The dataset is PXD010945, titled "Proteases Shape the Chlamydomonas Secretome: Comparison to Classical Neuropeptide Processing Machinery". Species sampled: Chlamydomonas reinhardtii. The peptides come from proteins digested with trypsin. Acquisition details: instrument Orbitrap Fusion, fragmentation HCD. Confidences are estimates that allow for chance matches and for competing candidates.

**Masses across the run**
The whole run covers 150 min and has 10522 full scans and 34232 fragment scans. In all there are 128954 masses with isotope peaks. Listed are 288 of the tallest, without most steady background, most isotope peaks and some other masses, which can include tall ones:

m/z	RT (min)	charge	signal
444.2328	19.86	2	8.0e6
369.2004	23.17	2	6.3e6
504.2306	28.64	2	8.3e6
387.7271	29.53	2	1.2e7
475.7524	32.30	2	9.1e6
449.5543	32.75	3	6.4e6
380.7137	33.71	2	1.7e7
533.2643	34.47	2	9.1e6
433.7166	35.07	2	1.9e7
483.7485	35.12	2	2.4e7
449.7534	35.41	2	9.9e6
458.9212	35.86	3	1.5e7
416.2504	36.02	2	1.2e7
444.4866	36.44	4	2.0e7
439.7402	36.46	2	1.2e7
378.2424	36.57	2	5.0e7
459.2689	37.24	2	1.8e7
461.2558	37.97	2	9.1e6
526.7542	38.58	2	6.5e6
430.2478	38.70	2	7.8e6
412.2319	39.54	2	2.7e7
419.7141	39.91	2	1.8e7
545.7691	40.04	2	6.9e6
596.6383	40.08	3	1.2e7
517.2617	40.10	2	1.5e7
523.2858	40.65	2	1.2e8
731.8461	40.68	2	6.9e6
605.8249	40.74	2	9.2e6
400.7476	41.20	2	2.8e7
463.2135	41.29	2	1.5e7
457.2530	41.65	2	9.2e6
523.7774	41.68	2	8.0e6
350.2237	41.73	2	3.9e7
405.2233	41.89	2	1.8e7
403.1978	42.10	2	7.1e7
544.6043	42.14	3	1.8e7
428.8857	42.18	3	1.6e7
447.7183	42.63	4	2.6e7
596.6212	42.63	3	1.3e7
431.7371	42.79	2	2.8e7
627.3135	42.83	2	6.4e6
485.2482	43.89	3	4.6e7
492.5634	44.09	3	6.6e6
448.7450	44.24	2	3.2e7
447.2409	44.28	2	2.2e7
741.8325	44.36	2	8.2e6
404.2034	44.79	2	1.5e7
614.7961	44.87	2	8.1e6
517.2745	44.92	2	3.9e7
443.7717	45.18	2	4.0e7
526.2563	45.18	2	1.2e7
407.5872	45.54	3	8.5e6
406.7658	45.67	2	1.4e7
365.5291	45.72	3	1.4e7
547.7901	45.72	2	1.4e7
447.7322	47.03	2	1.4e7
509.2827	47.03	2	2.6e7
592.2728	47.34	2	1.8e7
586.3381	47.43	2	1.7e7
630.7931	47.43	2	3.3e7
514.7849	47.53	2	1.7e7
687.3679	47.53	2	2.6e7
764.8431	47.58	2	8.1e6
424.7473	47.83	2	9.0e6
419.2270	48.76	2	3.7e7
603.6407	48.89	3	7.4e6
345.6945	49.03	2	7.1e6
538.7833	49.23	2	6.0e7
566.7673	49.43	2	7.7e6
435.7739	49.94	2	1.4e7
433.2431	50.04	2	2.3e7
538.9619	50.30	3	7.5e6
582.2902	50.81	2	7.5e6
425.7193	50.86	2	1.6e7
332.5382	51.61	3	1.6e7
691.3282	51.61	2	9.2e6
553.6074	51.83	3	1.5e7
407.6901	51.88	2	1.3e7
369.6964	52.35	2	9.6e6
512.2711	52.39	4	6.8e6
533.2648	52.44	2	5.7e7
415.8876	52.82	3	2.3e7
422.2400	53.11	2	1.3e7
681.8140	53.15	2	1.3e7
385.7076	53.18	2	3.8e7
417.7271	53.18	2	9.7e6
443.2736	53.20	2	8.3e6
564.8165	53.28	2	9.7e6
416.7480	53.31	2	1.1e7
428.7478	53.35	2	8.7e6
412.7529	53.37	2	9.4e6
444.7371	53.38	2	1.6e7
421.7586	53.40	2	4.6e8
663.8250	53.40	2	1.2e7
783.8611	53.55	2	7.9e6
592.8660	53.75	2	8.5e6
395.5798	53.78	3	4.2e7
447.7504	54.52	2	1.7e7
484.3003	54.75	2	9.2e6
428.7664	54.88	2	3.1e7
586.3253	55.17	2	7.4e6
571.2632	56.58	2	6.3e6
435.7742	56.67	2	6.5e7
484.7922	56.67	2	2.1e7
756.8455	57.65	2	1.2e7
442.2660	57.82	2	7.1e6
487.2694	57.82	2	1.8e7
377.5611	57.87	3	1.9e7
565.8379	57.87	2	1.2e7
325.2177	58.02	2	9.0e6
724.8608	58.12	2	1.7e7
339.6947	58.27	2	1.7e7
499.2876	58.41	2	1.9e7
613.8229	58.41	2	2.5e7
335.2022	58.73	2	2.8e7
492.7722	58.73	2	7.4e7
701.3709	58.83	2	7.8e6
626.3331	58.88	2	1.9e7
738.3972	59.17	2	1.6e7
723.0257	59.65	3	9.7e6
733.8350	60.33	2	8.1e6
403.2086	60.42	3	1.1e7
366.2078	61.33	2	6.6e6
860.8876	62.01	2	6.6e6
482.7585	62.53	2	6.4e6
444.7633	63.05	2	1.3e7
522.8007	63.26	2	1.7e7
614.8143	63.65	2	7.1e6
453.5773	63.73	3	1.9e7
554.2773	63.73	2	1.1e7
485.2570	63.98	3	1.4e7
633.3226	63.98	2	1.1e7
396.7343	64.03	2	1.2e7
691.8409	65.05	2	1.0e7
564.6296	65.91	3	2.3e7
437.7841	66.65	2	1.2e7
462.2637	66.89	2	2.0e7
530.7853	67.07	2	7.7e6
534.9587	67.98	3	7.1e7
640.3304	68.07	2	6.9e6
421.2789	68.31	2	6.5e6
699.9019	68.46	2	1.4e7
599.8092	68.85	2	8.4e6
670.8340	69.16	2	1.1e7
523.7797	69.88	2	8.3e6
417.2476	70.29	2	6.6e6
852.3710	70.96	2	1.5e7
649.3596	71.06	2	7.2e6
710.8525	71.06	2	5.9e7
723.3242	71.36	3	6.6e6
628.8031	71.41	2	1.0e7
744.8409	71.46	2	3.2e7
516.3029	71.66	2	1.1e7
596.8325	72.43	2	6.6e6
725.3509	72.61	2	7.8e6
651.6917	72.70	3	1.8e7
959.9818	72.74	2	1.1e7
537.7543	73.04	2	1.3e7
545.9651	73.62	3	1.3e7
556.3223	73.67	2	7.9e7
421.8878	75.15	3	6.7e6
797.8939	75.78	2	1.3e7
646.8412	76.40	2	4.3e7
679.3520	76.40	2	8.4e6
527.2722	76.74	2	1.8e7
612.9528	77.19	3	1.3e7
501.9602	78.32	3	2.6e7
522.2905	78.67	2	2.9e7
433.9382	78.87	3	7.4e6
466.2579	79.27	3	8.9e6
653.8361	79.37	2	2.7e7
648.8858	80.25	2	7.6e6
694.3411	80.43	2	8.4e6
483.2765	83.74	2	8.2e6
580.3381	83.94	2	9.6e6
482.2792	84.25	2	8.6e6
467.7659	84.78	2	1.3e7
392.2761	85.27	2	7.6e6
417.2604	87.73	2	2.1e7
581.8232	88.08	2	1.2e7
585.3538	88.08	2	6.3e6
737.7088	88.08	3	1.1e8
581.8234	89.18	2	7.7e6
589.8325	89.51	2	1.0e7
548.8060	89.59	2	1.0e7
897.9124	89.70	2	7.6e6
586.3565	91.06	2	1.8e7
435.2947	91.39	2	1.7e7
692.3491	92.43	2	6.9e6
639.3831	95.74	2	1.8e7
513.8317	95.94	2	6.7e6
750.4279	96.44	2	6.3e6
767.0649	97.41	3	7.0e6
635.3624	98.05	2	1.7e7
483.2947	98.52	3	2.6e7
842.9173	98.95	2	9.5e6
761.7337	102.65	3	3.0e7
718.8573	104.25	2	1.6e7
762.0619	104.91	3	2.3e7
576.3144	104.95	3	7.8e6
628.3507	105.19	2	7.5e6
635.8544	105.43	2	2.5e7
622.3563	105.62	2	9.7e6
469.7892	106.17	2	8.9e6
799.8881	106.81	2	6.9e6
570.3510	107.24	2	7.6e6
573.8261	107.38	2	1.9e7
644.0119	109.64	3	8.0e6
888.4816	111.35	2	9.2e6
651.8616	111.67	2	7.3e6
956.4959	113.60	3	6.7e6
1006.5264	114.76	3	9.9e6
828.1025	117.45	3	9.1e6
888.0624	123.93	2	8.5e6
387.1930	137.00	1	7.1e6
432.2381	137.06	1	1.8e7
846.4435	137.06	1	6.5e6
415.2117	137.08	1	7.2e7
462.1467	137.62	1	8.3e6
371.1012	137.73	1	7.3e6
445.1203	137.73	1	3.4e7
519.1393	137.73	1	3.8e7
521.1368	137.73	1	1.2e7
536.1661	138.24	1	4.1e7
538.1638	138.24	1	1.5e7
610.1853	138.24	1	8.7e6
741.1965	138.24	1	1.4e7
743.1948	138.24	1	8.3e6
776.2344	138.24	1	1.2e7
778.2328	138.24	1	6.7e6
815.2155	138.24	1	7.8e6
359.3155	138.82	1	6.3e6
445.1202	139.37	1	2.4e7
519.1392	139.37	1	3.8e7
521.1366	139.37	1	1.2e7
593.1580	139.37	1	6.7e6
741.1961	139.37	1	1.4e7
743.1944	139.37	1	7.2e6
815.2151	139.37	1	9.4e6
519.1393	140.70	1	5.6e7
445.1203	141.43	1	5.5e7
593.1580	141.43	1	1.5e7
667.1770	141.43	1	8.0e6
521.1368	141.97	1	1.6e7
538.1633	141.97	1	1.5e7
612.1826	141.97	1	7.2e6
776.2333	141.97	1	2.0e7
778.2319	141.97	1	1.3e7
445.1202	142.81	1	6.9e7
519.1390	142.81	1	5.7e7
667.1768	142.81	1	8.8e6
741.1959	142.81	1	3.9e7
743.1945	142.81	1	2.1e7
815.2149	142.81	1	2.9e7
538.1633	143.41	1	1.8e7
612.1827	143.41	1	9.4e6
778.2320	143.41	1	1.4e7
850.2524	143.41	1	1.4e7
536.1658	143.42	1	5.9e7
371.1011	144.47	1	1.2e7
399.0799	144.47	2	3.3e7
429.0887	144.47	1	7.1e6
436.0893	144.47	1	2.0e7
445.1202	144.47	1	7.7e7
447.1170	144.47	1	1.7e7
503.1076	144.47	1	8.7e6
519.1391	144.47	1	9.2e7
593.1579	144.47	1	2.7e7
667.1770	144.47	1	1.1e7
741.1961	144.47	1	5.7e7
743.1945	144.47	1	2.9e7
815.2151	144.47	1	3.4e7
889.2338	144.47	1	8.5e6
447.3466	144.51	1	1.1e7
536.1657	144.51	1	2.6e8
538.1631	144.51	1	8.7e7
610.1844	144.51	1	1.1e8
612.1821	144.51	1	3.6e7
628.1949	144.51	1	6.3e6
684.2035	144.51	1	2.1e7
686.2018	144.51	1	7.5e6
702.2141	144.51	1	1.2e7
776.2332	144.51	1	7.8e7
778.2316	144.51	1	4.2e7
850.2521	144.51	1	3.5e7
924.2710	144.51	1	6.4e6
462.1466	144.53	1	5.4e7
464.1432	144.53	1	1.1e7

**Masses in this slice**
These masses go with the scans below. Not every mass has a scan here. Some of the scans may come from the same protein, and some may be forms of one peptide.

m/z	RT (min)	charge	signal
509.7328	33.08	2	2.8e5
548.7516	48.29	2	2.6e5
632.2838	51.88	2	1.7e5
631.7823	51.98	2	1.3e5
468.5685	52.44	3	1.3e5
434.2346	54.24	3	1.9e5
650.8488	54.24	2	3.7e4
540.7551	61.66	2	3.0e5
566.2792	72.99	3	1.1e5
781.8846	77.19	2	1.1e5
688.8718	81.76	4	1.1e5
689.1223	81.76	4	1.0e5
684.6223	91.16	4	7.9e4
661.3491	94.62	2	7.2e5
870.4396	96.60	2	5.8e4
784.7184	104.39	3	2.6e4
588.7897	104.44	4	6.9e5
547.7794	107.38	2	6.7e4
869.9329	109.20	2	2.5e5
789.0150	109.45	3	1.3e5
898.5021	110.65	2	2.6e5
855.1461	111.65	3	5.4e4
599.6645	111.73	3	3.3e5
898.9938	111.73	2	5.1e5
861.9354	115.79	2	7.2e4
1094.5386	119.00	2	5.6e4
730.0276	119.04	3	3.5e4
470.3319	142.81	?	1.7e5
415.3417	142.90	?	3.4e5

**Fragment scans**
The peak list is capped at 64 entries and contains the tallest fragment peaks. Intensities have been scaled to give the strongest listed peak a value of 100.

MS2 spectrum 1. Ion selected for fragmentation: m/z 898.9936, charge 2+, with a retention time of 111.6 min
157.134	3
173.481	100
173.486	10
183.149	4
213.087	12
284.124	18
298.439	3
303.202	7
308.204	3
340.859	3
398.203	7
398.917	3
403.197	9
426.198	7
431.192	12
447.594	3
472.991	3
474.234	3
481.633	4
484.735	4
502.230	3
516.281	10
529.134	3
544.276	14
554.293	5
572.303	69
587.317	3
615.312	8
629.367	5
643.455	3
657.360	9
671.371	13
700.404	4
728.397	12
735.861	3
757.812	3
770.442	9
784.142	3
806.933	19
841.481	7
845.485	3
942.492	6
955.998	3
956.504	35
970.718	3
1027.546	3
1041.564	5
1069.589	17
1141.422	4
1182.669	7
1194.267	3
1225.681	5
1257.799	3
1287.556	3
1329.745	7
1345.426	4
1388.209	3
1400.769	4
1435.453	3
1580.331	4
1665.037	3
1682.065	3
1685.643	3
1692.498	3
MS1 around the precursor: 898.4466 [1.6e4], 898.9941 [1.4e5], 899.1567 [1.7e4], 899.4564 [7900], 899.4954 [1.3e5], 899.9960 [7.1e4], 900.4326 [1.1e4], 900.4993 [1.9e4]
Assignment: IAPDAFLLGEVVPGN[Deamidated]GVK
P(correct): 0.95
Alternative assignments: none in contention
From: Phosphoribosylformylglycinamidine cyclo-ligase (CHLRE_07g318750v5, A8I6R4)
Annotation: 303.202 (y3), 572.303 (y6), 671.371 (y7), 770.442 (y8), 956.504 (y10), 1069.589 (y11), 1182.669 (y12), 1329.745 (y13), 1400.769 (y14), 806.933 (y16++), 615.312 (b6), 728.397 (b7), 841.481 (b8), 1027.546 (b10), 1225.681 (b12), 157.134 (a2), 587.317 (a6), 700.404 (a7), 284.124 (internal-APD), 426.198 (internal-PGN[Deamidated]GV), 431.192 (internal-PDAF), 544.276 (internal-PDAFL), 657.360 (internal-PDAFLL)

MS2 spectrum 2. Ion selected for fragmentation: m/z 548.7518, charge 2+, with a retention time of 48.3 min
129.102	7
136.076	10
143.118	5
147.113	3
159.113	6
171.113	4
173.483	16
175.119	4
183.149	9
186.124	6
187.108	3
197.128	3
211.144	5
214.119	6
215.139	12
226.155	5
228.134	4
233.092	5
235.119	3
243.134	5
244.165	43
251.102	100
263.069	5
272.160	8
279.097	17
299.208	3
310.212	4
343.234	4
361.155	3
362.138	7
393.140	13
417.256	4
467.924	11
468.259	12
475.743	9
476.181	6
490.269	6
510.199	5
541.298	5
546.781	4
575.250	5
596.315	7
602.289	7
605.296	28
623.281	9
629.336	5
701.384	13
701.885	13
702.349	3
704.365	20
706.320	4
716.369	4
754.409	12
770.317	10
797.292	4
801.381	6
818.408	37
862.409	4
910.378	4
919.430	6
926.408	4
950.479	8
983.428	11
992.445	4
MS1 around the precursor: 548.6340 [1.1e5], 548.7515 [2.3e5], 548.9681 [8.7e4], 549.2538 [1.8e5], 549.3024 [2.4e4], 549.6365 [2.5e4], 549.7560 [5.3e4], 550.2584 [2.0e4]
Assignment: DYNVDM[Oxidation]VPK
P(correct): 0.99
Alternative assignments: none in contention
From: Guanosine nucleotide diphosphate dissociation inhibitor (CHLRE_09g388467v5, A8J146)
Annotation: 147.113 (y1), 244.165 (y2), 343.234 (y3), 490.269 (y4), 605.296 (y5), 704.365 (y6), 818.408 (y7), 279.097 (b2), 393.140 (b3), 129.102 (y1-H2O), 226.155 (y2-H2O), 541.298 (y5-CH4SO), 754.409 (y7-CH4SO), 801.381 (y7-NH3), 251.102 (a2), 186.124 (internal-NV-CO), 197.128 (internal-VP), 214.119 (internal-NV), 263.069 (internal-DM[Oxidation]), 362.138 (internal-VDM[Oxidation]), 476.181 (internal-NVDM[Oxidation]), 136.076 (immonium Y)
Looks chimeric with: LEPLVAAPHSPDNRK, charge 3, m/z 548.63; its peaks: 243.134 (b2), 417.256 (y3), 629.336 (y5), 716.369 (y6), 950.479 (y8)

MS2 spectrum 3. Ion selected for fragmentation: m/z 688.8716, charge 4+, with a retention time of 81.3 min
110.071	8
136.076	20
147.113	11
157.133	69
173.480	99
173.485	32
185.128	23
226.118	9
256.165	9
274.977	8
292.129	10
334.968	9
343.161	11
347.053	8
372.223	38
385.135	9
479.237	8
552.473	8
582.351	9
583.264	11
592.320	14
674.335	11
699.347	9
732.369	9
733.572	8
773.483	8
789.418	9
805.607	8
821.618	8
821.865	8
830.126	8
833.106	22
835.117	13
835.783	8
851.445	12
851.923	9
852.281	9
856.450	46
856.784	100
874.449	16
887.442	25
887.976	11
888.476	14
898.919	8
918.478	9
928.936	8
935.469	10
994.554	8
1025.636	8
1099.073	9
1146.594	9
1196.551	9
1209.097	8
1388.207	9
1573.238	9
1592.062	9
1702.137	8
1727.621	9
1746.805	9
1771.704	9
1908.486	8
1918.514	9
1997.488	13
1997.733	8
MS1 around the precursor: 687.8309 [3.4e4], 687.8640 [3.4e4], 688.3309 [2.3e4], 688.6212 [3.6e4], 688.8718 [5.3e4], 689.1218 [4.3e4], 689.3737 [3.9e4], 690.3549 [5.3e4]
Assignment: AIAIM[Oxidation]NHPIPNTDNAHSVQIILPQK isolated at M+1
P(correct): 0.55
Alternative assignments: other 0.45
From: Guanosine nucleotide diphosphate dissociation inhibitor (CHLRE_09g388467v5, A8J146), if the peptide is right
Annotation: 147.113 (y1), 372.223 (y3), 1025.636 (y9), 887.976 (y16++), 592.320 (y16+++), 856.450 (y23+++), 185.128 (b2), 256.165 (b3), 898.919 (b17-NH3++), 157.133 (a2), 110.071 (immonium H), 856.784 (y23+++ isotope), 888.476 (y16++ isotope)

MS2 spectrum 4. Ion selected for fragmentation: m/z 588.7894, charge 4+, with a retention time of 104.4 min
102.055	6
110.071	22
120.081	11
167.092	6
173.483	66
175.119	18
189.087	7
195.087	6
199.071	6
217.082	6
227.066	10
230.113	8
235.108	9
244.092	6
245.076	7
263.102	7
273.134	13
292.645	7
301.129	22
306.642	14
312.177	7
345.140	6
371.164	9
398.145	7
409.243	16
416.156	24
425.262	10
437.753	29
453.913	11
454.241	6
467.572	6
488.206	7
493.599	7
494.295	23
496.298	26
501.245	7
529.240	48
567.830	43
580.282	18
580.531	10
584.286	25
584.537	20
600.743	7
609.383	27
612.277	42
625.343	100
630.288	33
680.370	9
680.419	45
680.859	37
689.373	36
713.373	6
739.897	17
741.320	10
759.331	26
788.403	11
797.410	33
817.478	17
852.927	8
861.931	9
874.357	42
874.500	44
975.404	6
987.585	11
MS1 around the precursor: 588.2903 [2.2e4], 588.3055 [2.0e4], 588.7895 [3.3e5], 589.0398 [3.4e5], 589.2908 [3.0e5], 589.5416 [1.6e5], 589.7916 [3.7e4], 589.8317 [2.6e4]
Assignment: HYDLTEDTQDFIGHALALHR
P(correct): 0.99
Alternative assignments: none in contention
From: Guanosine nucleotide diphosphate dissociation inhibitor (CHLRE_09g388467v5, A8J146)
Annotation: 175.119 (y1), 312.177 (y2), 425.262 (y3), 496.298 (y4), 609.383 (y5), 680.419 (y6), 817.478 (y7), 409.243 (y7++), 874.500 (y8), 437.753 (y8++), 987.585 (y9), 494.295 (y9++), 567.830 (y10++), 625.343 (y11++), 689.373 (y12++), 739.897 (y13++), 493.599 (y13+++), 797.410 (y14++), 861.931 (y15++), 301.129 (b2), 416.156 (b3), 529.240 (b4), 630.288 (b5), 759.331 (b6), 874.357 (b7), 975.404 (b8), 488.206 (b8++), 680.370 (y12-H2O++), 680.859 (y12-NH3++), 788.403 (y14-H2O++), 852.927 (y15-H2O++), 398.145 (b3-H2O), 612.277 (b5-H2O), 306.642 (b5-H2O++), 741.320 (b6-H2O), 371.164 (b6-H2O++), 600.743 (b10-H2O++), 273.134 (a2), 501.245 (a4), 584.286 (prec-H2O++++), 584.537 (prec-NH3++++), 167.092 (internal-GH-CO), 189.087 (internal-DT-CO), 195.087 (internal-GH), 199.071 (internal-DT-H2O), 217.082 (internal-DT), 227.066 (internal-ED-H2O), 230.113 (internal-TQ), 235.108 (internal-DF-CO), 244.092 (internal-QD), 245.076 (internal-ED), 263.102 (internal-DF), 345.140 (internal-DTQ), 102.055 (immonium E), 110.071 (immonium H), 120.081 (immonium F)

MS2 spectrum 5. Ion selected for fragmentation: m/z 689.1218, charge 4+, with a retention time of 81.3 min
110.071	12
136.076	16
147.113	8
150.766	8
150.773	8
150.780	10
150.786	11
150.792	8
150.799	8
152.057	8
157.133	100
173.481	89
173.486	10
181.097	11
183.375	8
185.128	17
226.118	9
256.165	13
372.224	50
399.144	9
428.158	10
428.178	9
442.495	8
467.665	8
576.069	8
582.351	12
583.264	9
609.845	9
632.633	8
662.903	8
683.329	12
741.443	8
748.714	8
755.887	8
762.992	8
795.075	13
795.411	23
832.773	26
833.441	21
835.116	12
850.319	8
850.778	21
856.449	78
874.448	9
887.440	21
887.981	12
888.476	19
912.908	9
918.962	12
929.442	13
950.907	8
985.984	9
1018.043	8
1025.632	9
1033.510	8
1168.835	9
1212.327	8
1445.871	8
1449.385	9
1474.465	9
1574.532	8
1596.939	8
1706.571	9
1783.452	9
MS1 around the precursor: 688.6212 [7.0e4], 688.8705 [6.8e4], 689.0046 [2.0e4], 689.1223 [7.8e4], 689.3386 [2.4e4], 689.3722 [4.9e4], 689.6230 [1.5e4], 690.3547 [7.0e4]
Assignment: AIAIM[Oxidation]NHPIPNTDNAHSVQIILPQK isolated at M+2
P(correct): 0.75
Alternative assignments: other 0.25
From: Guanosine nucleotide diphosphate dissociation inhibitor (CHLRE_09g388467v5, A8J146), if the peptide is right
Annotation: 147.113 (y1), 372.224 (y3), 1025.632 (y9), 887.981 (y16++), 795.075 (y21+++), 832.773 (y22+++), 856.449 (y23+++), 185.128 (b2), 256.165 (b3), 157.133 (a2), 399.144 (internal-M[Oxidation]NH), 428.178 (internal-PNTD), 110.071 (immonium H), 795.411 (y21+++ isotope), 888.476 (y16++ isotope)

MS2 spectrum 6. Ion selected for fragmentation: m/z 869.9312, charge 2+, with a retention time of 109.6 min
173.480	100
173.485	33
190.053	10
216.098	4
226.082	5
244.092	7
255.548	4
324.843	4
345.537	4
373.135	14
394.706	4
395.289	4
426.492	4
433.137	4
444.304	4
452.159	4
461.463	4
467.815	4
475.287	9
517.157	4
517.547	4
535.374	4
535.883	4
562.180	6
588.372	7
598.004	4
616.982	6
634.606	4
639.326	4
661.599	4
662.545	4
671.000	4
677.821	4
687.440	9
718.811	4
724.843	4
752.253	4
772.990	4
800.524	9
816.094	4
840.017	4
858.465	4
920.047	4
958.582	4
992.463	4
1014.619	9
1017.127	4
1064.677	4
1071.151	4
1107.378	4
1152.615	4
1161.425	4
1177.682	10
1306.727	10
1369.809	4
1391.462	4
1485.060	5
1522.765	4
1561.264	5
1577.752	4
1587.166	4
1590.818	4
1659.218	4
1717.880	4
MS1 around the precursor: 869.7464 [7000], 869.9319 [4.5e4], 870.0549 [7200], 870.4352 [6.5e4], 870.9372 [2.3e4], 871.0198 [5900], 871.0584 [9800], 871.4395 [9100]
Assignment: [Acetyl]-M[Oxidation]NEEYDVIVLGTGLK
P(correct): 0.99
Alternative assignments: none in contention
From: Guanosine nucleotide diphosphate dissociation inhibitor (CHLRE_09g388467v5, A8J146)
Annotation: 475.287 (y5), 588.372 (y6), 687.440 (y7), 800.524 (y8), 1014.619 (y10), 1177.682 (y11), 1306.727 (y12), 190.053 (b1), 433.137 (b3), 562.180 (b4)

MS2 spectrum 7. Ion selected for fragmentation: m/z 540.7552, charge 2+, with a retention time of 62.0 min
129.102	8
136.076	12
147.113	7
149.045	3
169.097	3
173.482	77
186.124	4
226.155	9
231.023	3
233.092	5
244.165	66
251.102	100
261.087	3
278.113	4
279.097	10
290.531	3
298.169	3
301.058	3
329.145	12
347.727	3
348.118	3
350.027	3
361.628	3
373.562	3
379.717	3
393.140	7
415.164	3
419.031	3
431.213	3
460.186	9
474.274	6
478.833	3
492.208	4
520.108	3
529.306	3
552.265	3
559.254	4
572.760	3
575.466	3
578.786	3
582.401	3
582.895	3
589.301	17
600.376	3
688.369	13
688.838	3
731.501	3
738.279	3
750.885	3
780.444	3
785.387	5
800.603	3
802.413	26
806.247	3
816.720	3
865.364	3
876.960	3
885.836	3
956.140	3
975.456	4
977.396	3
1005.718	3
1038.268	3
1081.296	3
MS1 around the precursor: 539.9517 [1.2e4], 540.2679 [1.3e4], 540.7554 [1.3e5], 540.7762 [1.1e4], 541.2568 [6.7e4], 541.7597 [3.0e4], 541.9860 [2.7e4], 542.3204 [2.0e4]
Against scan 2, the neutral mass is about 15.99 Da lighter. Shared peaks include scan 2's b2, b3, y1 and y2. Shifted by that mass: that scan's y4 to 474.274, y5 to 589.301, y6 to 688.369, y7 to 802.413.
Assignment: DYNVDMVPK
P(correct): 0.99
Alternative assignments: none in contention
From: Guanosine nucleotide diphosphate dissociation inhibitor (CHLRE_09g388467v5, A8J146)
Annotation: 147.113 (y1), 244.165 (y2), 474.274 (y4), 589.301 (y5), 688.369 (y6), 802.413 (y7), 279.097 (b2), 393.140 (b3), 492.208 (b4), 738.279 (b6), 129.102 (y1-H2O), 226.155 (y2-H2O), 785.387 (y7-NH3), 261.087 (b2-H2O), 251.102 (a2), 278.113 (internal-YN), 329.145 (internal-NVD), 460.186 (internal-NVDM), 136.076 (immonium Y)

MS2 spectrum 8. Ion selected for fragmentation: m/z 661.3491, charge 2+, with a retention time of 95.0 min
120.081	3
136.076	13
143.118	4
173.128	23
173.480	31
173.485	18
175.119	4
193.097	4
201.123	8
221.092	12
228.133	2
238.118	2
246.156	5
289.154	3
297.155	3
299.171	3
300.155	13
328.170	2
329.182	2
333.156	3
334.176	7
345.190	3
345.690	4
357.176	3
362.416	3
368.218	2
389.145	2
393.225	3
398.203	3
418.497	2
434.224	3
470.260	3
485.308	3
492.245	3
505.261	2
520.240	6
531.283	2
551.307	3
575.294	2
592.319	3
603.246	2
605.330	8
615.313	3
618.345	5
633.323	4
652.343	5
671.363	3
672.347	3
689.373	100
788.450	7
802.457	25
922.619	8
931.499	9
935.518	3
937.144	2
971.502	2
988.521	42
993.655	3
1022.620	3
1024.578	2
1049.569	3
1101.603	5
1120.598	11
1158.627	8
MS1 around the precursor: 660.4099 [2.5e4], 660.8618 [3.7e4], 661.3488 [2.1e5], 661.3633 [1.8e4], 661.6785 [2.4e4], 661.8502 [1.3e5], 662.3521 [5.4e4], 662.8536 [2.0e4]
Assignment: YGLGELPQAFAR
P(correct): 0.99
Alternative assignments: none in contention
From: Guanosine nucleotide diphosphate dissociation inhibitor (CHLRE_09g388467v5, A8J146)
Annotation: 175.119 (y1), 246.156 (y2), 393.225 (y3), 592.319 (y5), 689.373 (y6), 345.190 (y6++), 802.457 (y7), 931.499 (y8), 988.521 (y9), 1101.603 (y10), 551.307 (y10++), 1158.627 (y11), 221.092 (b2), 334.176 (b3), 520.240 (b5), 633.323 (b6), 575.294 (y5-NH3), 672.347 (y6-NH3), 971.502 (y9-NH3), 615.313 (b6-H2O), 193.097 (a2), 492.245 (a5), 605.330 (a6), 652.343 (prec-H2O++), 228.133 (internal-GLG), 297.155 (internal-PQA), 300.155 (internal-LGE), 357.176 (internal-GLGE), 120.081 (immonium F), 136.076 (immonium Y)

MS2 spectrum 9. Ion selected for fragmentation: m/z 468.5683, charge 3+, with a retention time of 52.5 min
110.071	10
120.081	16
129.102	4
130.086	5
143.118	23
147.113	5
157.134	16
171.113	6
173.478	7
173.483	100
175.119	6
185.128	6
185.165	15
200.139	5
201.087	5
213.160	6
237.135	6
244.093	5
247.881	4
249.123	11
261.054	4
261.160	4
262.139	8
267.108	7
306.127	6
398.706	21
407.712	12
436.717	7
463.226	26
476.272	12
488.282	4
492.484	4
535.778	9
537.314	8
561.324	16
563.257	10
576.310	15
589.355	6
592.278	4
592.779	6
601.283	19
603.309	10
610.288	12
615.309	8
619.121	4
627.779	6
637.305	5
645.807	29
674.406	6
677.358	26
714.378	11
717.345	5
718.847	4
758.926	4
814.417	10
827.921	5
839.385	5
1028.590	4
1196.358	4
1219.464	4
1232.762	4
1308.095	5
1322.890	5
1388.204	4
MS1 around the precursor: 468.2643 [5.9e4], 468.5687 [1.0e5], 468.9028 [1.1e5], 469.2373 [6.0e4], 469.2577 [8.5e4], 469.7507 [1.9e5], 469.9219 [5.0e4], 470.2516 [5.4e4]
Assignment: LAEFEHTISSGGR
P(correct): 0.99
Alternative assignments: none in contention
From: Ysc84 actin-binding domain-containing protein (CHLRE_12g541450v5, A0A2K3D6V8)
Annotation: 175.119 (y1), 463.226 (y5), 576.310 (y6), 677.358 (y7), 814.417 (y8), 407.712 (y8++), 610.288 (y11++), 645.807 (y12++), 185.128 (b2), 398.706 (y8-H2O++), 601.283 (y11-H2O++), 157.134 (a2), 110.071 (immonium H), 120.081 (immonium F)

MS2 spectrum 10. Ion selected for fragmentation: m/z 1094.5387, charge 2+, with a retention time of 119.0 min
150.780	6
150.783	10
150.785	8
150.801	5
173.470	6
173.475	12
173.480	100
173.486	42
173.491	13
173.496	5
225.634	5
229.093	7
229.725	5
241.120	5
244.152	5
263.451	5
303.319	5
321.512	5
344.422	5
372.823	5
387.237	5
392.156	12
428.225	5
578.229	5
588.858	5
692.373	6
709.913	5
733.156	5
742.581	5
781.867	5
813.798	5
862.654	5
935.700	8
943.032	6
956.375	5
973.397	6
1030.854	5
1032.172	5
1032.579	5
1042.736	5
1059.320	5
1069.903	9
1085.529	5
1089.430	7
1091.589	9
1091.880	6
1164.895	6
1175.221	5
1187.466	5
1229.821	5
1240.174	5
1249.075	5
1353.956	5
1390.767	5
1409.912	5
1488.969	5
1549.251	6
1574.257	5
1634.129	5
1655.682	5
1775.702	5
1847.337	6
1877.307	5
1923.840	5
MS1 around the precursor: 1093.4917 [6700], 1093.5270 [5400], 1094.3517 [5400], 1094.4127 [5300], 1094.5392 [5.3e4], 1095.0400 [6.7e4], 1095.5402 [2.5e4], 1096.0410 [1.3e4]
Assignment: NNYYGGESASLNLIQLFER
P(correct): 0.90
Alternative assignments: none in contention
From: Guanosine nucleotide diphosphate dissociation inhibitor (CHLRE_09g388467v5, A8J146)
Annotation: 692.373 (y5), 1032.579 (y8), 1390.767 (y12), 229.093 (b2), 392.156 (b3), 956.375 (b9), 1085.529 (prec-H2O++)

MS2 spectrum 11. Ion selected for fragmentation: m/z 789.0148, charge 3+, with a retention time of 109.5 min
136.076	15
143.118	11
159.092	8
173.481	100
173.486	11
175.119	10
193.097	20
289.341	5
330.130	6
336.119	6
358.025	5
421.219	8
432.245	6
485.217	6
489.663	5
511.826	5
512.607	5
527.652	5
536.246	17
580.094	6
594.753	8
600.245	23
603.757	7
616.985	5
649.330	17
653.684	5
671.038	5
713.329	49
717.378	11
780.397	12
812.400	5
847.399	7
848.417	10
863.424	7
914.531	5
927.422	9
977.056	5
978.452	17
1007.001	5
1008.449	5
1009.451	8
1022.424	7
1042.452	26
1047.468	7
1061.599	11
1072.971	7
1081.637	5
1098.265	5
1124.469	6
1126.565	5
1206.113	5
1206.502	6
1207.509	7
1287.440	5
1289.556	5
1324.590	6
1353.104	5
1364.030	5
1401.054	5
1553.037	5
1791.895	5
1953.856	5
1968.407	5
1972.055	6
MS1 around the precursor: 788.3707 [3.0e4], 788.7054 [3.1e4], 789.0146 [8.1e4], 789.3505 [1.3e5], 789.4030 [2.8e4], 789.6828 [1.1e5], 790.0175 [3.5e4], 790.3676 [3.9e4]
Assignment: GYDATTHFETTVDDVLDM[Oxidation]YR
P(correct): 0.99
Alternative assignments: none in contention
From: Guanosine nucleotide diphosphate dissociation inhibitor (CHLRE_09g388467v5, A8J146)
Annotation: 175.119 (y1), 485.217 (y3), 600.245 (y4), 713.329 (y5), 812.400 (y6), 927.422 (y7), 1042.452 (y8), 1072.971 (y18++), 336.119 (b3), 1022.424 (b9), 421.219 (y3-CH4SO), 536.246 (y4-CH4SO), 649.330 (y5-CH4SO), 863.424 (y7-CH4SO), 978.452 (y8-CH4SO), 1206.502 (b11-H2O), 603.757 (b11-H2O++), 193.097 (a2), 330.130 (internal-VDD), 136.076 (immonium Y), 1207.509 (b11-H2O isotope)

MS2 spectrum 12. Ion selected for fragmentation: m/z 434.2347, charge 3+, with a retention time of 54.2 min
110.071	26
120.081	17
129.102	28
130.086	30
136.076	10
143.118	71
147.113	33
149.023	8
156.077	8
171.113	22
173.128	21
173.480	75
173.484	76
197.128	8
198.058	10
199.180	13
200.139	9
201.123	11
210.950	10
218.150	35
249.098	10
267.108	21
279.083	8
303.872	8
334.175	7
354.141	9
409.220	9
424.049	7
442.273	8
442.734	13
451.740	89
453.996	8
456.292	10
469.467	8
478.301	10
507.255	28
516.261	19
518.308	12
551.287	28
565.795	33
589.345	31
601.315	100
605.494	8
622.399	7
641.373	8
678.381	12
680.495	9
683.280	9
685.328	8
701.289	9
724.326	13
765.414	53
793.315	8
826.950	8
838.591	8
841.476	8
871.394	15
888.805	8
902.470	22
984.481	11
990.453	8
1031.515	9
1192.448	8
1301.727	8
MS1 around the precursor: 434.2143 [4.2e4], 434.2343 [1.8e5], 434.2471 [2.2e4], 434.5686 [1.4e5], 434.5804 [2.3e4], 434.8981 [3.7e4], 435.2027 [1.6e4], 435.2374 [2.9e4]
Assignment: VAVEHSAEFLAK
P(correct): 0.99
Alternative assignments: none in contention
From: Ysc84 actin-binding domain-containing protein (CHLRE_12g541450v5, A0A2K3D6V8)
Annotation: 147.113 (y1), 218.150 (y2), 478.301 (y4), 678.381 (y6), 765.414 (y7), 902.470 (y8), 451.740 (y8++), 1031.515 (y9), 516.261 (y9++), 565.795 (y10++), 601.315 (y11++), 171.113 (b2), 129.102 (y1-H2O), 130.086 (y1-NH3), 200.139 (y2-H2O), 201.123 (y2-NH3), 442.734 (y8-H2O++), 507.255 (y9-H2O++), 143.118 (a2), 249.098 (internal-EH-H2O), 267.108 (internal-EH), 354.141 (internal-EHS), 110.071 (immonium H), 120.081 (immonium F)

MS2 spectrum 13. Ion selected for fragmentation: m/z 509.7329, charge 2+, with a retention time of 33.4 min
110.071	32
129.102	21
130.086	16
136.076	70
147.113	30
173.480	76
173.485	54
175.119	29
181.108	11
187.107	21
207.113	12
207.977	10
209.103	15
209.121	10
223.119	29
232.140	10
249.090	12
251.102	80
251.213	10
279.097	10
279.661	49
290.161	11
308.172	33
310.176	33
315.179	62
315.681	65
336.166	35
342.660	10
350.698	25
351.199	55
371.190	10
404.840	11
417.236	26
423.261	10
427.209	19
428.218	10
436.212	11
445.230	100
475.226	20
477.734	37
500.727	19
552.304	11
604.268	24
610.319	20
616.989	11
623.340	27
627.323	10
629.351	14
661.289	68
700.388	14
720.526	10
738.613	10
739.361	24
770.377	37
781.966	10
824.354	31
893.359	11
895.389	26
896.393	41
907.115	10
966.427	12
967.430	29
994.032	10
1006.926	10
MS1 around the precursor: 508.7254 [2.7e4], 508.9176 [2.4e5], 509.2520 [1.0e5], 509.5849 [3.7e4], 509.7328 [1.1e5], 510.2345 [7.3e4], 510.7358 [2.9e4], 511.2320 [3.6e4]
Assignment: M[Oxidation]TM[Oxidation]AELYK
P(correct): 0.99
Alternative assignments: none in contention
From: Guanosine nucleotide diphosphate dissociation inhibitor (CHLRE_09g388467v5, A8J146)
Annotation: 147.113 (y1), 310.176 (y2), 423.261 (y3), 552.304 (y4), 623.340 (y5), 770.377 (y6), 436.212 (y7++), 249.090 (b2), 129.102 (y1-H2O), 130.086 (y1-NH3), 427.209 (y7-H2O++), 477.734 (prec-CH4SO++), 500.727 (prec-H2O++), 136.076 (immonium Y)
Looks chimeric with: HAVHIAAYGEGNER, charge 3, m/z 508.58; its peaks: 175.119 (y1), 209.103 (b2), 308.172 (b3), 445.230 (b4), 475.226 (y4), 604.268 (y5), 629.351 (b6), 661.289 (y6), 700.388 (b7), 824.354 (y7), 895.389 (y8), 966.427 (y9)

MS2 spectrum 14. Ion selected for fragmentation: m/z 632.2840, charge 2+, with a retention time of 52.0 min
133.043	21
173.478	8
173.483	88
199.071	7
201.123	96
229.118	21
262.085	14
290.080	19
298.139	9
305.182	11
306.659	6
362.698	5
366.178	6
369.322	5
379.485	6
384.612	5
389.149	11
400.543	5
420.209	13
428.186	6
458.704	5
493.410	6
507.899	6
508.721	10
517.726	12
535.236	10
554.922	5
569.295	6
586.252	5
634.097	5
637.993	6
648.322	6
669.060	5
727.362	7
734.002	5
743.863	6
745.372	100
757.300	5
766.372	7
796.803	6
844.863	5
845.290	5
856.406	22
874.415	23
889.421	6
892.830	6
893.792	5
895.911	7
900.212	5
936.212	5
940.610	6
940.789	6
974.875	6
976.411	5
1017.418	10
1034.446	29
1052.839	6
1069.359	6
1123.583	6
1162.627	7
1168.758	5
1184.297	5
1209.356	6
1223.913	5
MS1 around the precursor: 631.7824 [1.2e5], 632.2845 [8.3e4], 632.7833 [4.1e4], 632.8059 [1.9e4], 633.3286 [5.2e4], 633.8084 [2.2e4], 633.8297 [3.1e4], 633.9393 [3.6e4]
Assignment: DIC[Carbamidomethyl]EPLDDGTK isolated at M+1
P(correct): 0.99
Alternative assignments: none in contention
From: Guanosine nucleotide diphosphate dissociation inhibitor (CHLRE_09g388467v5, A8J146)
Annotation: 305.182 (y3), 420.209 (y4), 535.236 (y5), 648.322 (y6), 745.372 (y7), 874.415 (y8), 1034.446 (y9), 517.726 (y9++), 229.118 (b2), 389.149 (b3), 727.362 (y7-H2O), 856.406 (y8-H2O), 1017.418 (y9-NH3), 508.721 (y9-H2O++), 201.123 (a2), 262.085 (internal-C[Carbamidomethyl]E-CO), 290.080 (internal-C[Carbamidomethyl]E), 133.043 (immonium C(cam))

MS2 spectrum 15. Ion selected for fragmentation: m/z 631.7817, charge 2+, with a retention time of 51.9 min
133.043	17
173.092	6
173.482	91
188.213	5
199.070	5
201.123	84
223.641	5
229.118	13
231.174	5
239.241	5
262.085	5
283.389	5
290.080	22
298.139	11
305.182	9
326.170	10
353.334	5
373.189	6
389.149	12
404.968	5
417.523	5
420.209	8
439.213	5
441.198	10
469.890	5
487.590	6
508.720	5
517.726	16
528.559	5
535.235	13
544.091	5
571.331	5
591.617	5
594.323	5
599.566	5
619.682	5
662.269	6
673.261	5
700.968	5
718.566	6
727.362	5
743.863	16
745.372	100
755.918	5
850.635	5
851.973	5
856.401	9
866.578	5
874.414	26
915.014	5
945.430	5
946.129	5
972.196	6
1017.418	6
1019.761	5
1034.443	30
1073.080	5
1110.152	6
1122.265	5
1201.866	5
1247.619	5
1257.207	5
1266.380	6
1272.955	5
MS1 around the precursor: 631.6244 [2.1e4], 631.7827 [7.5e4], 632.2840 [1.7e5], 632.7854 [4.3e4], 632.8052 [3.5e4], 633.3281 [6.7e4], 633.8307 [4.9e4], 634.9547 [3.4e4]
Assignment: DIC[Carbamidomethyl]EPLDDGTK
P(correct): 0.99
Alternative assignments: none in contention
From: Guanosine nucleotide diphosphate dissociation inhibitor (CHLRE_09g388467v5, A8J146)
Annotation: 305.182 (y3), 420.209 (y4), 535.235 (y5), 745.372 (y7), 373.189 (y7++), 874.414 (y8), 1034.443 (y9), 517.726 (y9++), 229.118 (b2), 389.149 (b3), 727.362 (y7-H2O), 856.401 (y8-H2O), 1017.418 (y9-NH3), 508.720 (y9-H2O++), 201.123 (a2), 262.085 (internal-C[Carbamidomethyl]E-CO), 290.080 (internal-C[Carbamidomethyl]E), 326.170 (internal-PLD), 441.198 (internal-PLDD), 133.043 (immonium C(cam))

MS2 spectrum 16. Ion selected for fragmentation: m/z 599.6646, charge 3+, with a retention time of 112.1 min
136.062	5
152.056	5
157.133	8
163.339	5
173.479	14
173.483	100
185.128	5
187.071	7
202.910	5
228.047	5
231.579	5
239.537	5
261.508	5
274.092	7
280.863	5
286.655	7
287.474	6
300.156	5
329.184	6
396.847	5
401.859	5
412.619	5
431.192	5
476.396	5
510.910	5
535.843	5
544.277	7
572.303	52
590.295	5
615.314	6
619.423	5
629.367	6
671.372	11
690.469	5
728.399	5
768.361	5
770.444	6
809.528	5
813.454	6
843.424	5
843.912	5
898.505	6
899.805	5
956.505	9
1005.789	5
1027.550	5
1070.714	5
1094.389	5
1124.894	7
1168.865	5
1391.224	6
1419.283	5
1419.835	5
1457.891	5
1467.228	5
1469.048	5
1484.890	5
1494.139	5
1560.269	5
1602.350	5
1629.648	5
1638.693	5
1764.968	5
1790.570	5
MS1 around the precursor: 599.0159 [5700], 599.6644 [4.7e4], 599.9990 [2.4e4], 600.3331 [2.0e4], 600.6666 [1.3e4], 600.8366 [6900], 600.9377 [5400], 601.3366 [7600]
Same neutral mass as scan 1, at another charge. Recurring here: that scan's b6, b7, b10, y6, y7, y8 and y10.
Assignment: IAPDAFLLGEVVPGN[Deamidated]GVK
P(correct): 0.70
Alternative assignments: other 0.30
From: Phosphoribosylformylglycinamidine cyclo-ligase (CHLRE_07g318750v5, A8I6R4), if the peptide is right
Annotation: 572.303 (y6), 286.655 (y6++), 671.372 (y7), 770.444 (y8), 956.505 (y10), 185.128 (b2), 615.314 (b6), 728.399 (b7), 898.505 (b9), 1027.550 (b10), 157.133 (a2), 300.156 (internal-LGE), 431.192 (internal-PDAF), 544.277 (internal-PDAFL)

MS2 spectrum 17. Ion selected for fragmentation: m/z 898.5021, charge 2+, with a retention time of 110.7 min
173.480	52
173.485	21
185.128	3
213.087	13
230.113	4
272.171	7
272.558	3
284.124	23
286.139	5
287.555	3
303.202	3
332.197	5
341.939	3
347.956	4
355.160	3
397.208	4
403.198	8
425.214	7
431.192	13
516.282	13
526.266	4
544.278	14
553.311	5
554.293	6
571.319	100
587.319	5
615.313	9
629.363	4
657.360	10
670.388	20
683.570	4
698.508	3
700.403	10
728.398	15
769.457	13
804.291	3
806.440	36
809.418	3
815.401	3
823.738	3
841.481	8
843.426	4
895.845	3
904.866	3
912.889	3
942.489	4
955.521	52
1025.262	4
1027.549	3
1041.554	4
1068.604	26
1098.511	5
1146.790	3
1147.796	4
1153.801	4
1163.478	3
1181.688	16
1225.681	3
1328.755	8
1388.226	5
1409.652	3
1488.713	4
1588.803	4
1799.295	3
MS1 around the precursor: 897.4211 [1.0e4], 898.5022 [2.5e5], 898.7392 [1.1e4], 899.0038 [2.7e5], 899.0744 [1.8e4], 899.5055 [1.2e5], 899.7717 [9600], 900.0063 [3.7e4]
Against scan 1, the neutral mass is about 0.98 Da lighter. Recurring here: that scan's b6, b7, b8, b10, b12 and y3. Shifted by that mass: that scan's y6 to 571.319, y7 to 670.388, y8 to 769.457, y10 to 955.521, y11 to 1068.604.
Assignment: IAPDAFLLGEVVPGNGVK
P(correct): 0.99
Alternative assignments: none in contention
From: Phosphoribosylformylglycinamidine cyclo-ligase (CHLRE_07g318750v5, A8I6R4)
Annotation: 303.202 (y3), 571.319 (y6), 670.388 (y7), 769.457 (y8), 955.521 (y10), 1068.604 (y11), 1181.688 (y12), 1328.755 (y13), 700.403 (y14++), 806.440 (y16++), 185.128 (b2), 397.208 (b4), 615.313 (b6), 728.398 (b7), 841.481 (b8), 1027.549 (b10), 1225.681 (b12), 554.293 (y6-NH3), 587.319 (a6), 213.087 (internal-PD), 284.124 (internal-APD), 286.139 (internal-GEV), 332.197 (internal-AFL), 355.160 (internal-APDA), 425.214 (internal-PGNGV), 431.192 (internal-PDAF), 544.278 (internal-PDAFL), 657.360 (internal-PDAFLL)

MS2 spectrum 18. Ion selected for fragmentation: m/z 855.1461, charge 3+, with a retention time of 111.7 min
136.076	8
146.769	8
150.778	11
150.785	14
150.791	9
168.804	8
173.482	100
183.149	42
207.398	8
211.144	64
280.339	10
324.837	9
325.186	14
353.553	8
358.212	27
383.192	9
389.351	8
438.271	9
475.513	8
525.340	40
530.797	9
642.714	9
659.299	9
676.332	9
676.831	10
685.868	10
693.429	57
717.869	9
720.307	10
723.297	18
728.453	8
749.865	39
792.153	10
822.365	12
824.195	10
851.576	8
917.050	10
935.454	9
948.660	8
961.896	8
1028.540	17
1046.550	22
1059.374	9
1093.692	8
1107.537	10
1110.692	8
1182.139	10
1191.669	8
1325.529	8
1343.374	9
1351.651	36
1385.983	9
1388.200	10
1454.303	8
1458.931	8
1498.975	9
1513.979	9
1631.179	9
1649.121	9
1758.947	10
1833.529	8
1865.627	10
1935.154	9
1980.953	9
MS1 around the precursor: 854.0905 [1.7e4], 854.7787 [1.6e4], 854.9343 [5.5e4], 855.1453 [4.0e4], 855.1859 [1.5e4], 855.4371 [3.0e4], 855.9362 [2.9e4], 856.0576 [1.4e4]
Assignment: LVGSYGPATTVPQVLADTVPAPPAIK isolated at M+1
P(correct): 0.60
Alternative assignments: other 0.40
From: Ysc84 actin-binding domain-containing protein (CHLRE_12g541450v5, A0A2K3D6V8), if the peptide is right
Annotation: 525.340 (y5), 693.429 (y7), 1046.550 (b11), 438.271 (y9-H2O++), 1028.540 (b11-H2O), 136.076 (immonium Y)

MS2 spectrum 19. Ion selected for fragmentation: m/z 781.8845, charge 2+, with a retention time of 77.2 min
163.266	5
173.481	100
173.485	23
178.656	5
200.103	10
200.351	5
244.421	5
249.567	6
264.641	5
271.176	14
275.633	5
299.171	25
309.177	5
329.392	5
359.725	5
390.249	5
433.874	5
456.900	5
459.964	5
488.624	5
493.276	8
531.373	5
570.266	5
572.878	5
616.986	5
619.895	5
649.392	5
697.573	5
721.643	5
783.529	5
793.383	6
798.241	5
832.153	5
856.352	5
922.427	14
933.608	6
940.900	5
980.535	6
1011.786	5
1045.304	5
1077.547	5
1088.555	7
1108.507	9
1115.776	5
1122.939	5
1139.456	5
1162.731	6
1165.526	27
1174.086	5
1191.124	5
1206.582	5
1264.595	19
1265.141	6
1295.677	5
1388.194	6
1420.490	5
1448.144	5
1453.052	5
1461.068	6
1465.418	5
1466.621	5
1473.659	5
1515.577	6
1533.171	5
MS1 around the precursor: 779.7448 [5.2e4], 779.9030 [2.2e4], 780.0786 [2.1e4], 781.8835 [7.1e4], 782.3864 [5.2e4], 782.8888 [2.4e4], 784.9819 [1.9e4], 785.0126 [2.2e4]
Assignment: GAAVVGWEQGN[Deamidated]GAAFK
P(correct): 0.85
Alternative assignments: GAAVVGWEQ[Deamidated]GNGAAFK 0.05
From: Ysc84 actin-binding domain-containing protein (CHLRE_12g541450v5, A0A2K3D6V8)
Annotation under the best match: 493.276 (y5), 793.383 (y8), 922.427 (y9), 1108.507 (y10), 1165.526 (y11), 1264.595 (y12), 200.103 (b3), 299.171 (b4), 271.176 (a4)

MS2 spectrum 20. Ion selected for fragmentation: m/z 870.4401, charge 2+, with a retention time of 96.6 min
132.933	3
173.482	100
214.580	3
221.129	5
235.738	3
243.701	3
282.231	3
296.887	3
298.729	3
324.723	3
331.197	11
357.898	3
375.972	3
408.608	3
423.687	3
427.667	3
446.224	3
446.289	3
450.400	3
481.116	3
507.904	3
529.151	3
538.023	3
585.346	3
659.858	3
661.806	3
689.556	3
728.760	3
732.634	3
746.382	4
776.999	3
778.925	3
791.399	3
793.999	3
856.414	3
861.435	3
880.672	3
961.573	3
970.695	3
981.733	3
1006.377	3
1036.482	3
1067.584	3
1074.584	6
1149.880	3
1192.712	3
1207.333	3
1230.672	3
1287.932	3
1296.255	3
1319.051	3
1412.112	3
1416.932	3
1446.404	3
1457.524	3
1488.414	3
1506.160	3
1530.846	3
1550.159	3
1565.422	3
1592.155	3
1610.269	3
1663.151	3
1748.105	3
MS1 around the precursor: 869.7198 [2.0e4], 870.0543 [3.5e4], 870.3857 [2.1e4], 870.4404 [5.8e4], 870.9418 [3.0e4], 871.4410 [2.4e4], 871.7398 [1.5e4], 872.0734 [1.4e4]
Assignment: TFNM[Oxidation]GVGLIM[Oxidation]VVDPSK
P(correct): 0.90
Alternative assignments: none in contention
From: Phosphoribosylformylglycinamidine cyclo-ligase (CHLRE_07g318750v5, A8I6R4)
Annotation: 331.197 (y3), 446.224 (y4), 791.399 (y7), 1074.584 (y10), 1230.672 (y12), 746.382 (y14++), 221.129 (a2), 861.435 (prec-H2O++)

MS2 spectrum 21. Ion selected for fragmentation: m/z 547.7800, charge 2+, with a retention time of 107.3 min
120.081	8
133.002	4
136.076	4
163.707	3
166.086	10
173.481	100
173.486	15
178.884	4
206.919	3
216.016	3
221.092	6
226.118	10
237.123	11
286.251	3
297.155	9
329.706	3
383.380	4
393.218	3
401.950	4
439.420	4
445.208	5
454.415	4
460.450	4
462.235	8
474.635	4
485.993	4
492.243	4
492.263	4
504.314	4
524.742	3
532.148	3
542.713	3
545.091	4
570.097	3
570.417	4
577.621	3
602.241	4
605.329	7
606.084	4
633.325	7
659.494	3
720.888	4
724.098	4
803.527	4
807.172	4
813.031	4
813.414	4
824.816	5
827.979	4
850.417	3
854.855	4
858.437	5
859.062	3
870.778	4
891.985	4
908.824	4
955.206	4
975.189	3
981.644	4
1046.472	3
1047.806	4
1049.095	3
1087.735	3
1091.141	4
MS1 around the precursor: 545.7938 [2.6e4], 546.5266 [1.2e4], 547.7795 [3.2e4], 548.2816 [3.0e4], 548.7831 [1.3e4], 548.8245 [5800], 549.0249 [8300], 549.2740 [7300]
Against scan 8, the neutral mass is about 227.14 Da lighter. Shared peaks include that scan's b2 and b6. Moved by the same mass: that scan's y3 to 166.086 (y1 here), y6 to 462.235 (y4 here).
Assignment: YGLGELPQAF
P(correct): 0.65
Alternative assignments: other 0.35
From: Guanosine nucleotide diphosphate dissociation inhibitor (CHLRE_09g388467v5, A8J146), if the peptide is right
Annotation: 166.086 (y1), 237.123 (y2), 462.235 (y4), 221.092 (b2), 633.325 (b6), 858.437 (b8), 445.208 (y4-NH3), 605.329 (a6), 120.081 (immonium F), 136.076 (immonium Y)

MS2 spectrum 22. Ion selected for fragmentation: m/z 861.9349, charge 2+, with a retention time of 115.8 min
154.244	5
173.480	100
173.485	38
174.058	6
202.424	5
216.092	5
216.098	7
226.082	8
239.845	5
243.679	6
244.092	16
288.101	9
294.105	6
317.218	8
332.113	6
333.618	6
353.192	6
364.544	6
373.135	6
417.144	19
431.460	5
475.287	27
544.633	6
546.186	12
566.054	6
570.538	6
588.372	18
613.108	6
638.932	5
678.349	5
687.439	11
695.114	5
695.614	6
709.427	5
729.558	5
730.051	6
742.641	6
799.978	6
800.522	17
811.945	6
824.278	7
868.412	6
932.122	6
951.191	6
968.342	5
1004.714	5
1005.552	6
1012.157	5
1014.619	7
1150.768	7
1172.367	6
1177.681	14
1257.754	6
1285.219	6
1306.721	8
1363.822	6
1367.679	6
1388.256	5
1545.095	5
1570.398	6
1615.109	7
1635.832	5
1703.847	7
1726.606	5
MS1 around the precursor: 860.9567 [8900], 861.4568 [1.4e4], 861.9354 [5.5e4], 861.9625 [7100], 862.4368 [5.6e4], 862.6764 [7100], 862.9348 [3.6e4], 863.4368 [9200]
Against scan 6, this peptide measures about 15.99 Da lighter. The peaks in common include that scan's y5, y6, y7, y8, y10, y11 and y12. Shifted by that mass: scan 6's b1 to 174.058, b3 to 417.144, b4 to 546.186.
Assignment: [Acetyl]-MNEEYDVIVLGTGLK
P(correct): 0.99
Alternative assignments: none in contention
From: Guanosine nucleotide diphosphate dissociation inhibitor (CHLRE_09g388467v5, A8J146)
Annotation: 317.218 (y3), 475.287 (y5), 588.372 (y6), 687.439 (y7), 800.522 (y8), 1014.619 (y10), 1177.681 (y11), 1306.721 (y12), 174.058 (b1), 288.101 (b2), 417.144 (b3), 546.186 (b4), 824.278 (b6), 216.098 (internal-GTG), 373.135 (internal-NEE)

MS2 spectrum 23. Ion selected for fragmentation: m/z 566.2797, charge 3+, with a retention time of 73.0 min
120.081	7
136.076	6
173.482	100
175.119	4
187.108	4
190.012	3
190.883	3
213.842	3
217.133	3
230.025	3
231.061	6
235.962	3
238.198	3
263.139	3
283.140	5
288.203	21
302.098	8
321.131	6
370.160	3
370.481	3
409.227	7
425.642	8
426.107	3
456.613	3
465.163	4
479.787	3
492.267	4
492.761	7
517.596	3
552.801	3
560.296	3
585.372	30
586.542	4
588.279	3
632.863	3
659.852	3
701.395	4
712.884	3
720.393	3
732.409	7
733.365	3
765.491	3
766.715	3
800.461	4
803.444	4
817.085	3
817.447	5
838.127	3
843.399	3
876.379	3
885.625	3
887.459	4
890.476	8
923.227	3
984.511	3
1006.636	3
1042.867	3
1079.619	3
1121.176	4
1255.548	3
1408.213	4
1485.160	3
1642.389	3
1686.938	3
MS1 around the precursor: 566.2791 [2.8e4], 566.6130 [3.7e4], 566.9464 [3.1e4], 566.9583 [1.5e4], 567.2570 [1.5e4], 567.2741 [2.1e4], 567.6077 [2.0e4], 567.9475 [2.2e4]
Assignment: DDAYLTQSAM[Oxidation]PTVLR
P(correct): 0.99
Alternative assignments: none in contention
From: Guanosine nucleotide diphosphate dissociation inhibitor (CHLRE_09g388467v5, A8J146)
Annotation: 175.119 (y1), 288.203 (y2), 585.372 (y5), 732.409 (y6), 803.444 (y7), 890.476 (y8), 560.296 (y10++), 231.061 (b2), 302.098 (b3), 465.163 (b4), 876.379 (b8-H2O), 136.076 (immonium Y)

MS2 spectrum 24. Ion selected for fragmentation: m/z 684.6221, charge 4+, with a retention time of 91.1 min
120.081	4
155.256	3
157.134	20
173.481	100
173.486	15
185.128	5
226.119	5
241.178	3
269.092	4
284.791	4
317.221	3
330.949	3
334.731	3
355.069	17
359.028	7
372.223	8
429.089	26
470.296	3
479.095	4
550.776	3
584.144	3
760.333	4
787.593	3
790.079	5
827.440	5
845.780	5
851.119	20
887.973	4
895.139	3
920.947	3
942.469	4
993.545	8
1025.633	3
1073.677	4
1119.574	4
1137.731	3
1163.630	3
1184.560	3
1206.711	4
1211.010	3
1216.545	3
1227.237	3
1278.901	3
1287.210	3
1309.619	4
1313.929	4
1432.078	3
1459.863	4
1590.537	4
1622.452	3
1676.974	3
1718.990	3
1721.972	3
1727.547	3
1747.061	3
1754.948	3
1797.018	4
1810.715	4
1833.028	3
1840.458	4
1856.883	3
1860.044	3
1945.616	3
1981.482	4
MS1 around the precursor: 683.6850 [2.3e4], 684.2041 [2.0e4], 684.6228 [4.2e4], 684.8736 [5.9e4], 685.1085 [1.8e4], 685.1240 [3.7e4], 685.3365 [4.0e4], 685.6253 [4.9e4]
Assignment: AIAIMNHPIPNTDNAHSVQIILPQK
P(correct): 0.60
Alternative assignments: other 0.40
From: Guanosine nucleotide diphosphate dissociation inhibitor (CHLRE_09g388467v5, A8J146), if the peptide is right
Annotation: 372.223 (y3), 1025.633 (y9), 887.973 (y16++), 827.440 (y22+++), 851.119 (y23+++), 185.128 (b2), 157.134 (a2)

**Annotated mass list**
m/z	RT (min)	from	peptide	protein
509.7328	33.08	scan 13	M[Oxidation]TM[Oxidation]AELYK	Guanosine nucleotide diphosphate dissociation inhibitor (A8J146)
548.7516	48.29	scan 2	DYNVDM[Oxidation]VPK	Guanosine nucleotide diphosphate dissociation inhibitor (A8J146)
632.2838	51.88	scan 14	DIC[Carbamidomethyl]EPLDDGTK isolated at M+1	Guanosine nucleotide diphosphate dissociation inhibitor (A8J146)
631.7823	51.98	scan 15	DIC[Carbamidomethyl]EPLDDGTK	Guanosine nucleotide diphosphate dissociation inhibitor (A8J146)
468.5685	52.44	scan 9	LAEFEHTISSGGR	Ysc84 actin-binding domain-containing protein (A0A2K3D6V8)
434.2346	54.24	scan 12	VAVEHSAEFLAK	Ysc84 actin-binding domain-containing protein (A0A2K3D6V8)
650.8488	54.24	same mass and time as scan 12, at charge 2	VAVEHSAEFLAK	Ysc84 actin-binding domain-containing protein (A0A2K3D6V8)
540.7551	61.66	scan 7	DYNVDMVPK	Guanosine nucleotide diphosphate dissociation inhibitor (A8J146)
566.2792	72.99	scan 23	DDAYLTQSAM[Oxidation]PTVLR	Guanosine nucleotide diphosphate dissociation inhibitor (A8J146)
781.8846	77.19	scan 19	GAAVVGWEQGN[Deamidated]GAAFK (site uncertain)	Ysc84 actin-binding domain-containing protein (A0A2K3D6V8)
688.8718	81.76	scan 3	AIAIM[Oxidation]NHPIPNTDNAHSVQIILPQK isolated at M+1 (uncertain)	Guanosine nucleotide diphosphate dissociation inhibitor (A8J146), if the peptide is right
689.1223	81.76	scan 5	AIAIM[Oxidation]NHPIPNTDNAHSVQIILPQK isolated at M+2 (uncertain)	Guanosine nucleotide diphosphate dissociation inhibitor (A8J146), if the peptide is right
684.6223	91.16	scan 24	AIAIMNHPIPNTDNAHSVQIILPQK (uncertain)	Guanosine nucleotide diphosphate dissociation inhibitor (A8J146), if the peptide is right
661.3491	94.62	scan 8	YGLGELPQAFAR	Guanosine nucleotide diphosphate dissociation inhibitor (A8J146)
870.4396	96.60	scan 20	TFNM[Oxidation]GVGLIM[Oxidation]VVDPSK	Phosphoribosylformylglycinamidine cyclo-ligase (A8I6R4)
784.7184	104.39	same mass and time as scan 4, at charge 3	HYDLTEDTQDFIGHALALHR	Guanosine nucleotide diphosphate dissociation inhibitor (A8J146)
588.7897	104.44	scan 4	HYDLTEDTQDFIGHALALHR	Guanosine nucleotide diphosphate dissociation inhibitor (A8J146)
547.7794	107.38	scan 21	YGLGELPQAF (uncertain)	Guanosine nucleotide diphosphate dissociation inhibitor (A8J146), if the peptide is right
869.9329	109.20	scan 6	[Acetyl]-M[Oxidation]NEEYDVIVLGTGLK	Guanosine nucleotide diphosphate dissociation inhibitor (A8J146)
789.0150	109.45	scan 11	GYDATTHFETTVDDVLDM[Oxidation]YR	Guanosine nucleotide diphosphate dissociation inhibitor (A8J146)
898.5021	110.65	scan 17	IAPDAFLLGEVVPGNGVK	Phosphoribosylformylglycinamidine cyclo-ligase (A8I6R4)
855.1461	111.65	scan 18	LVGSYGPATTVPQVLADTVPAPPAIK isolated at M+1 (uncertain)	Ysc84 actin-binding domain-containing protein (A0A2K3D6V8), if the peptide is right
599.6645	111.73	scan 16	IAPDAFLLGEVVPGN[Deamidated]GVK (uncertain)	Phosphoribosylformylglycinamidine cyclo-ligase (A8I6R4), if the peptide is right
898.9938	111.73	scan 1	IAPDAFLLGEVVPGN[Deamidated]GVK	Phosphoribosylformylglycinamidine cyclo-ligase (A8I6R4)
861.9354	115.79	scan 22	[Acetyl]-MNEEYDVIVLGTGLK	Guanosine nucleotide diphosphate dissociation inhibitor (A8J146)
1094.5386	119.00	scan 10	NNYYGGESASLNLIQLFER	Guanosine nucleotide diphosphate dissociation inhibitor (A8J146)
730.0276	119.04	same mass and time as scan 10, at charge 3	NNYYGGESASLNLIQLFER	Guanosine nucleotide diphosphate dissociation inhibitor (A8J146)
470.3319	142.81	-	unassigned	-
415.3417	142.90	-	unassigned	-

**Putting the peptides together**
- Scans 1, 17 and 20: 2 peptides of Phosphoribosylformylglycinamidine cyclo-ligase (CHLRE_07g318750v5, A8I6R4). These scans cover residues 332-347 and 354-371 of its 373 residues. Scan 16 may belong here too.
- Scans 2, 4, 6, 7, 8, 10, 11, 13, 14, 15, 22 and 23: 9 peptides of Guanosine nucleotide diphosphate dissociation inhibitor (CHLRE_09g388467v5, A8J146). These scans cover residues 1-15, 36-54, 70-78, 165-207, 230-241, 386-396 and 404-423 of its 442 residues. Scans 3, 5, 21 and 24 may belong here too.
- Scans 9, 12 and 19: 3 peptides of Ysc84 actin-binding domain-containing protein (CHLRE_12g541450v5, A0A2K3D6V8). These scans cover residues 6-18, 53-68 and 239-250 of its 262 residues. Scan 18 may belong here too.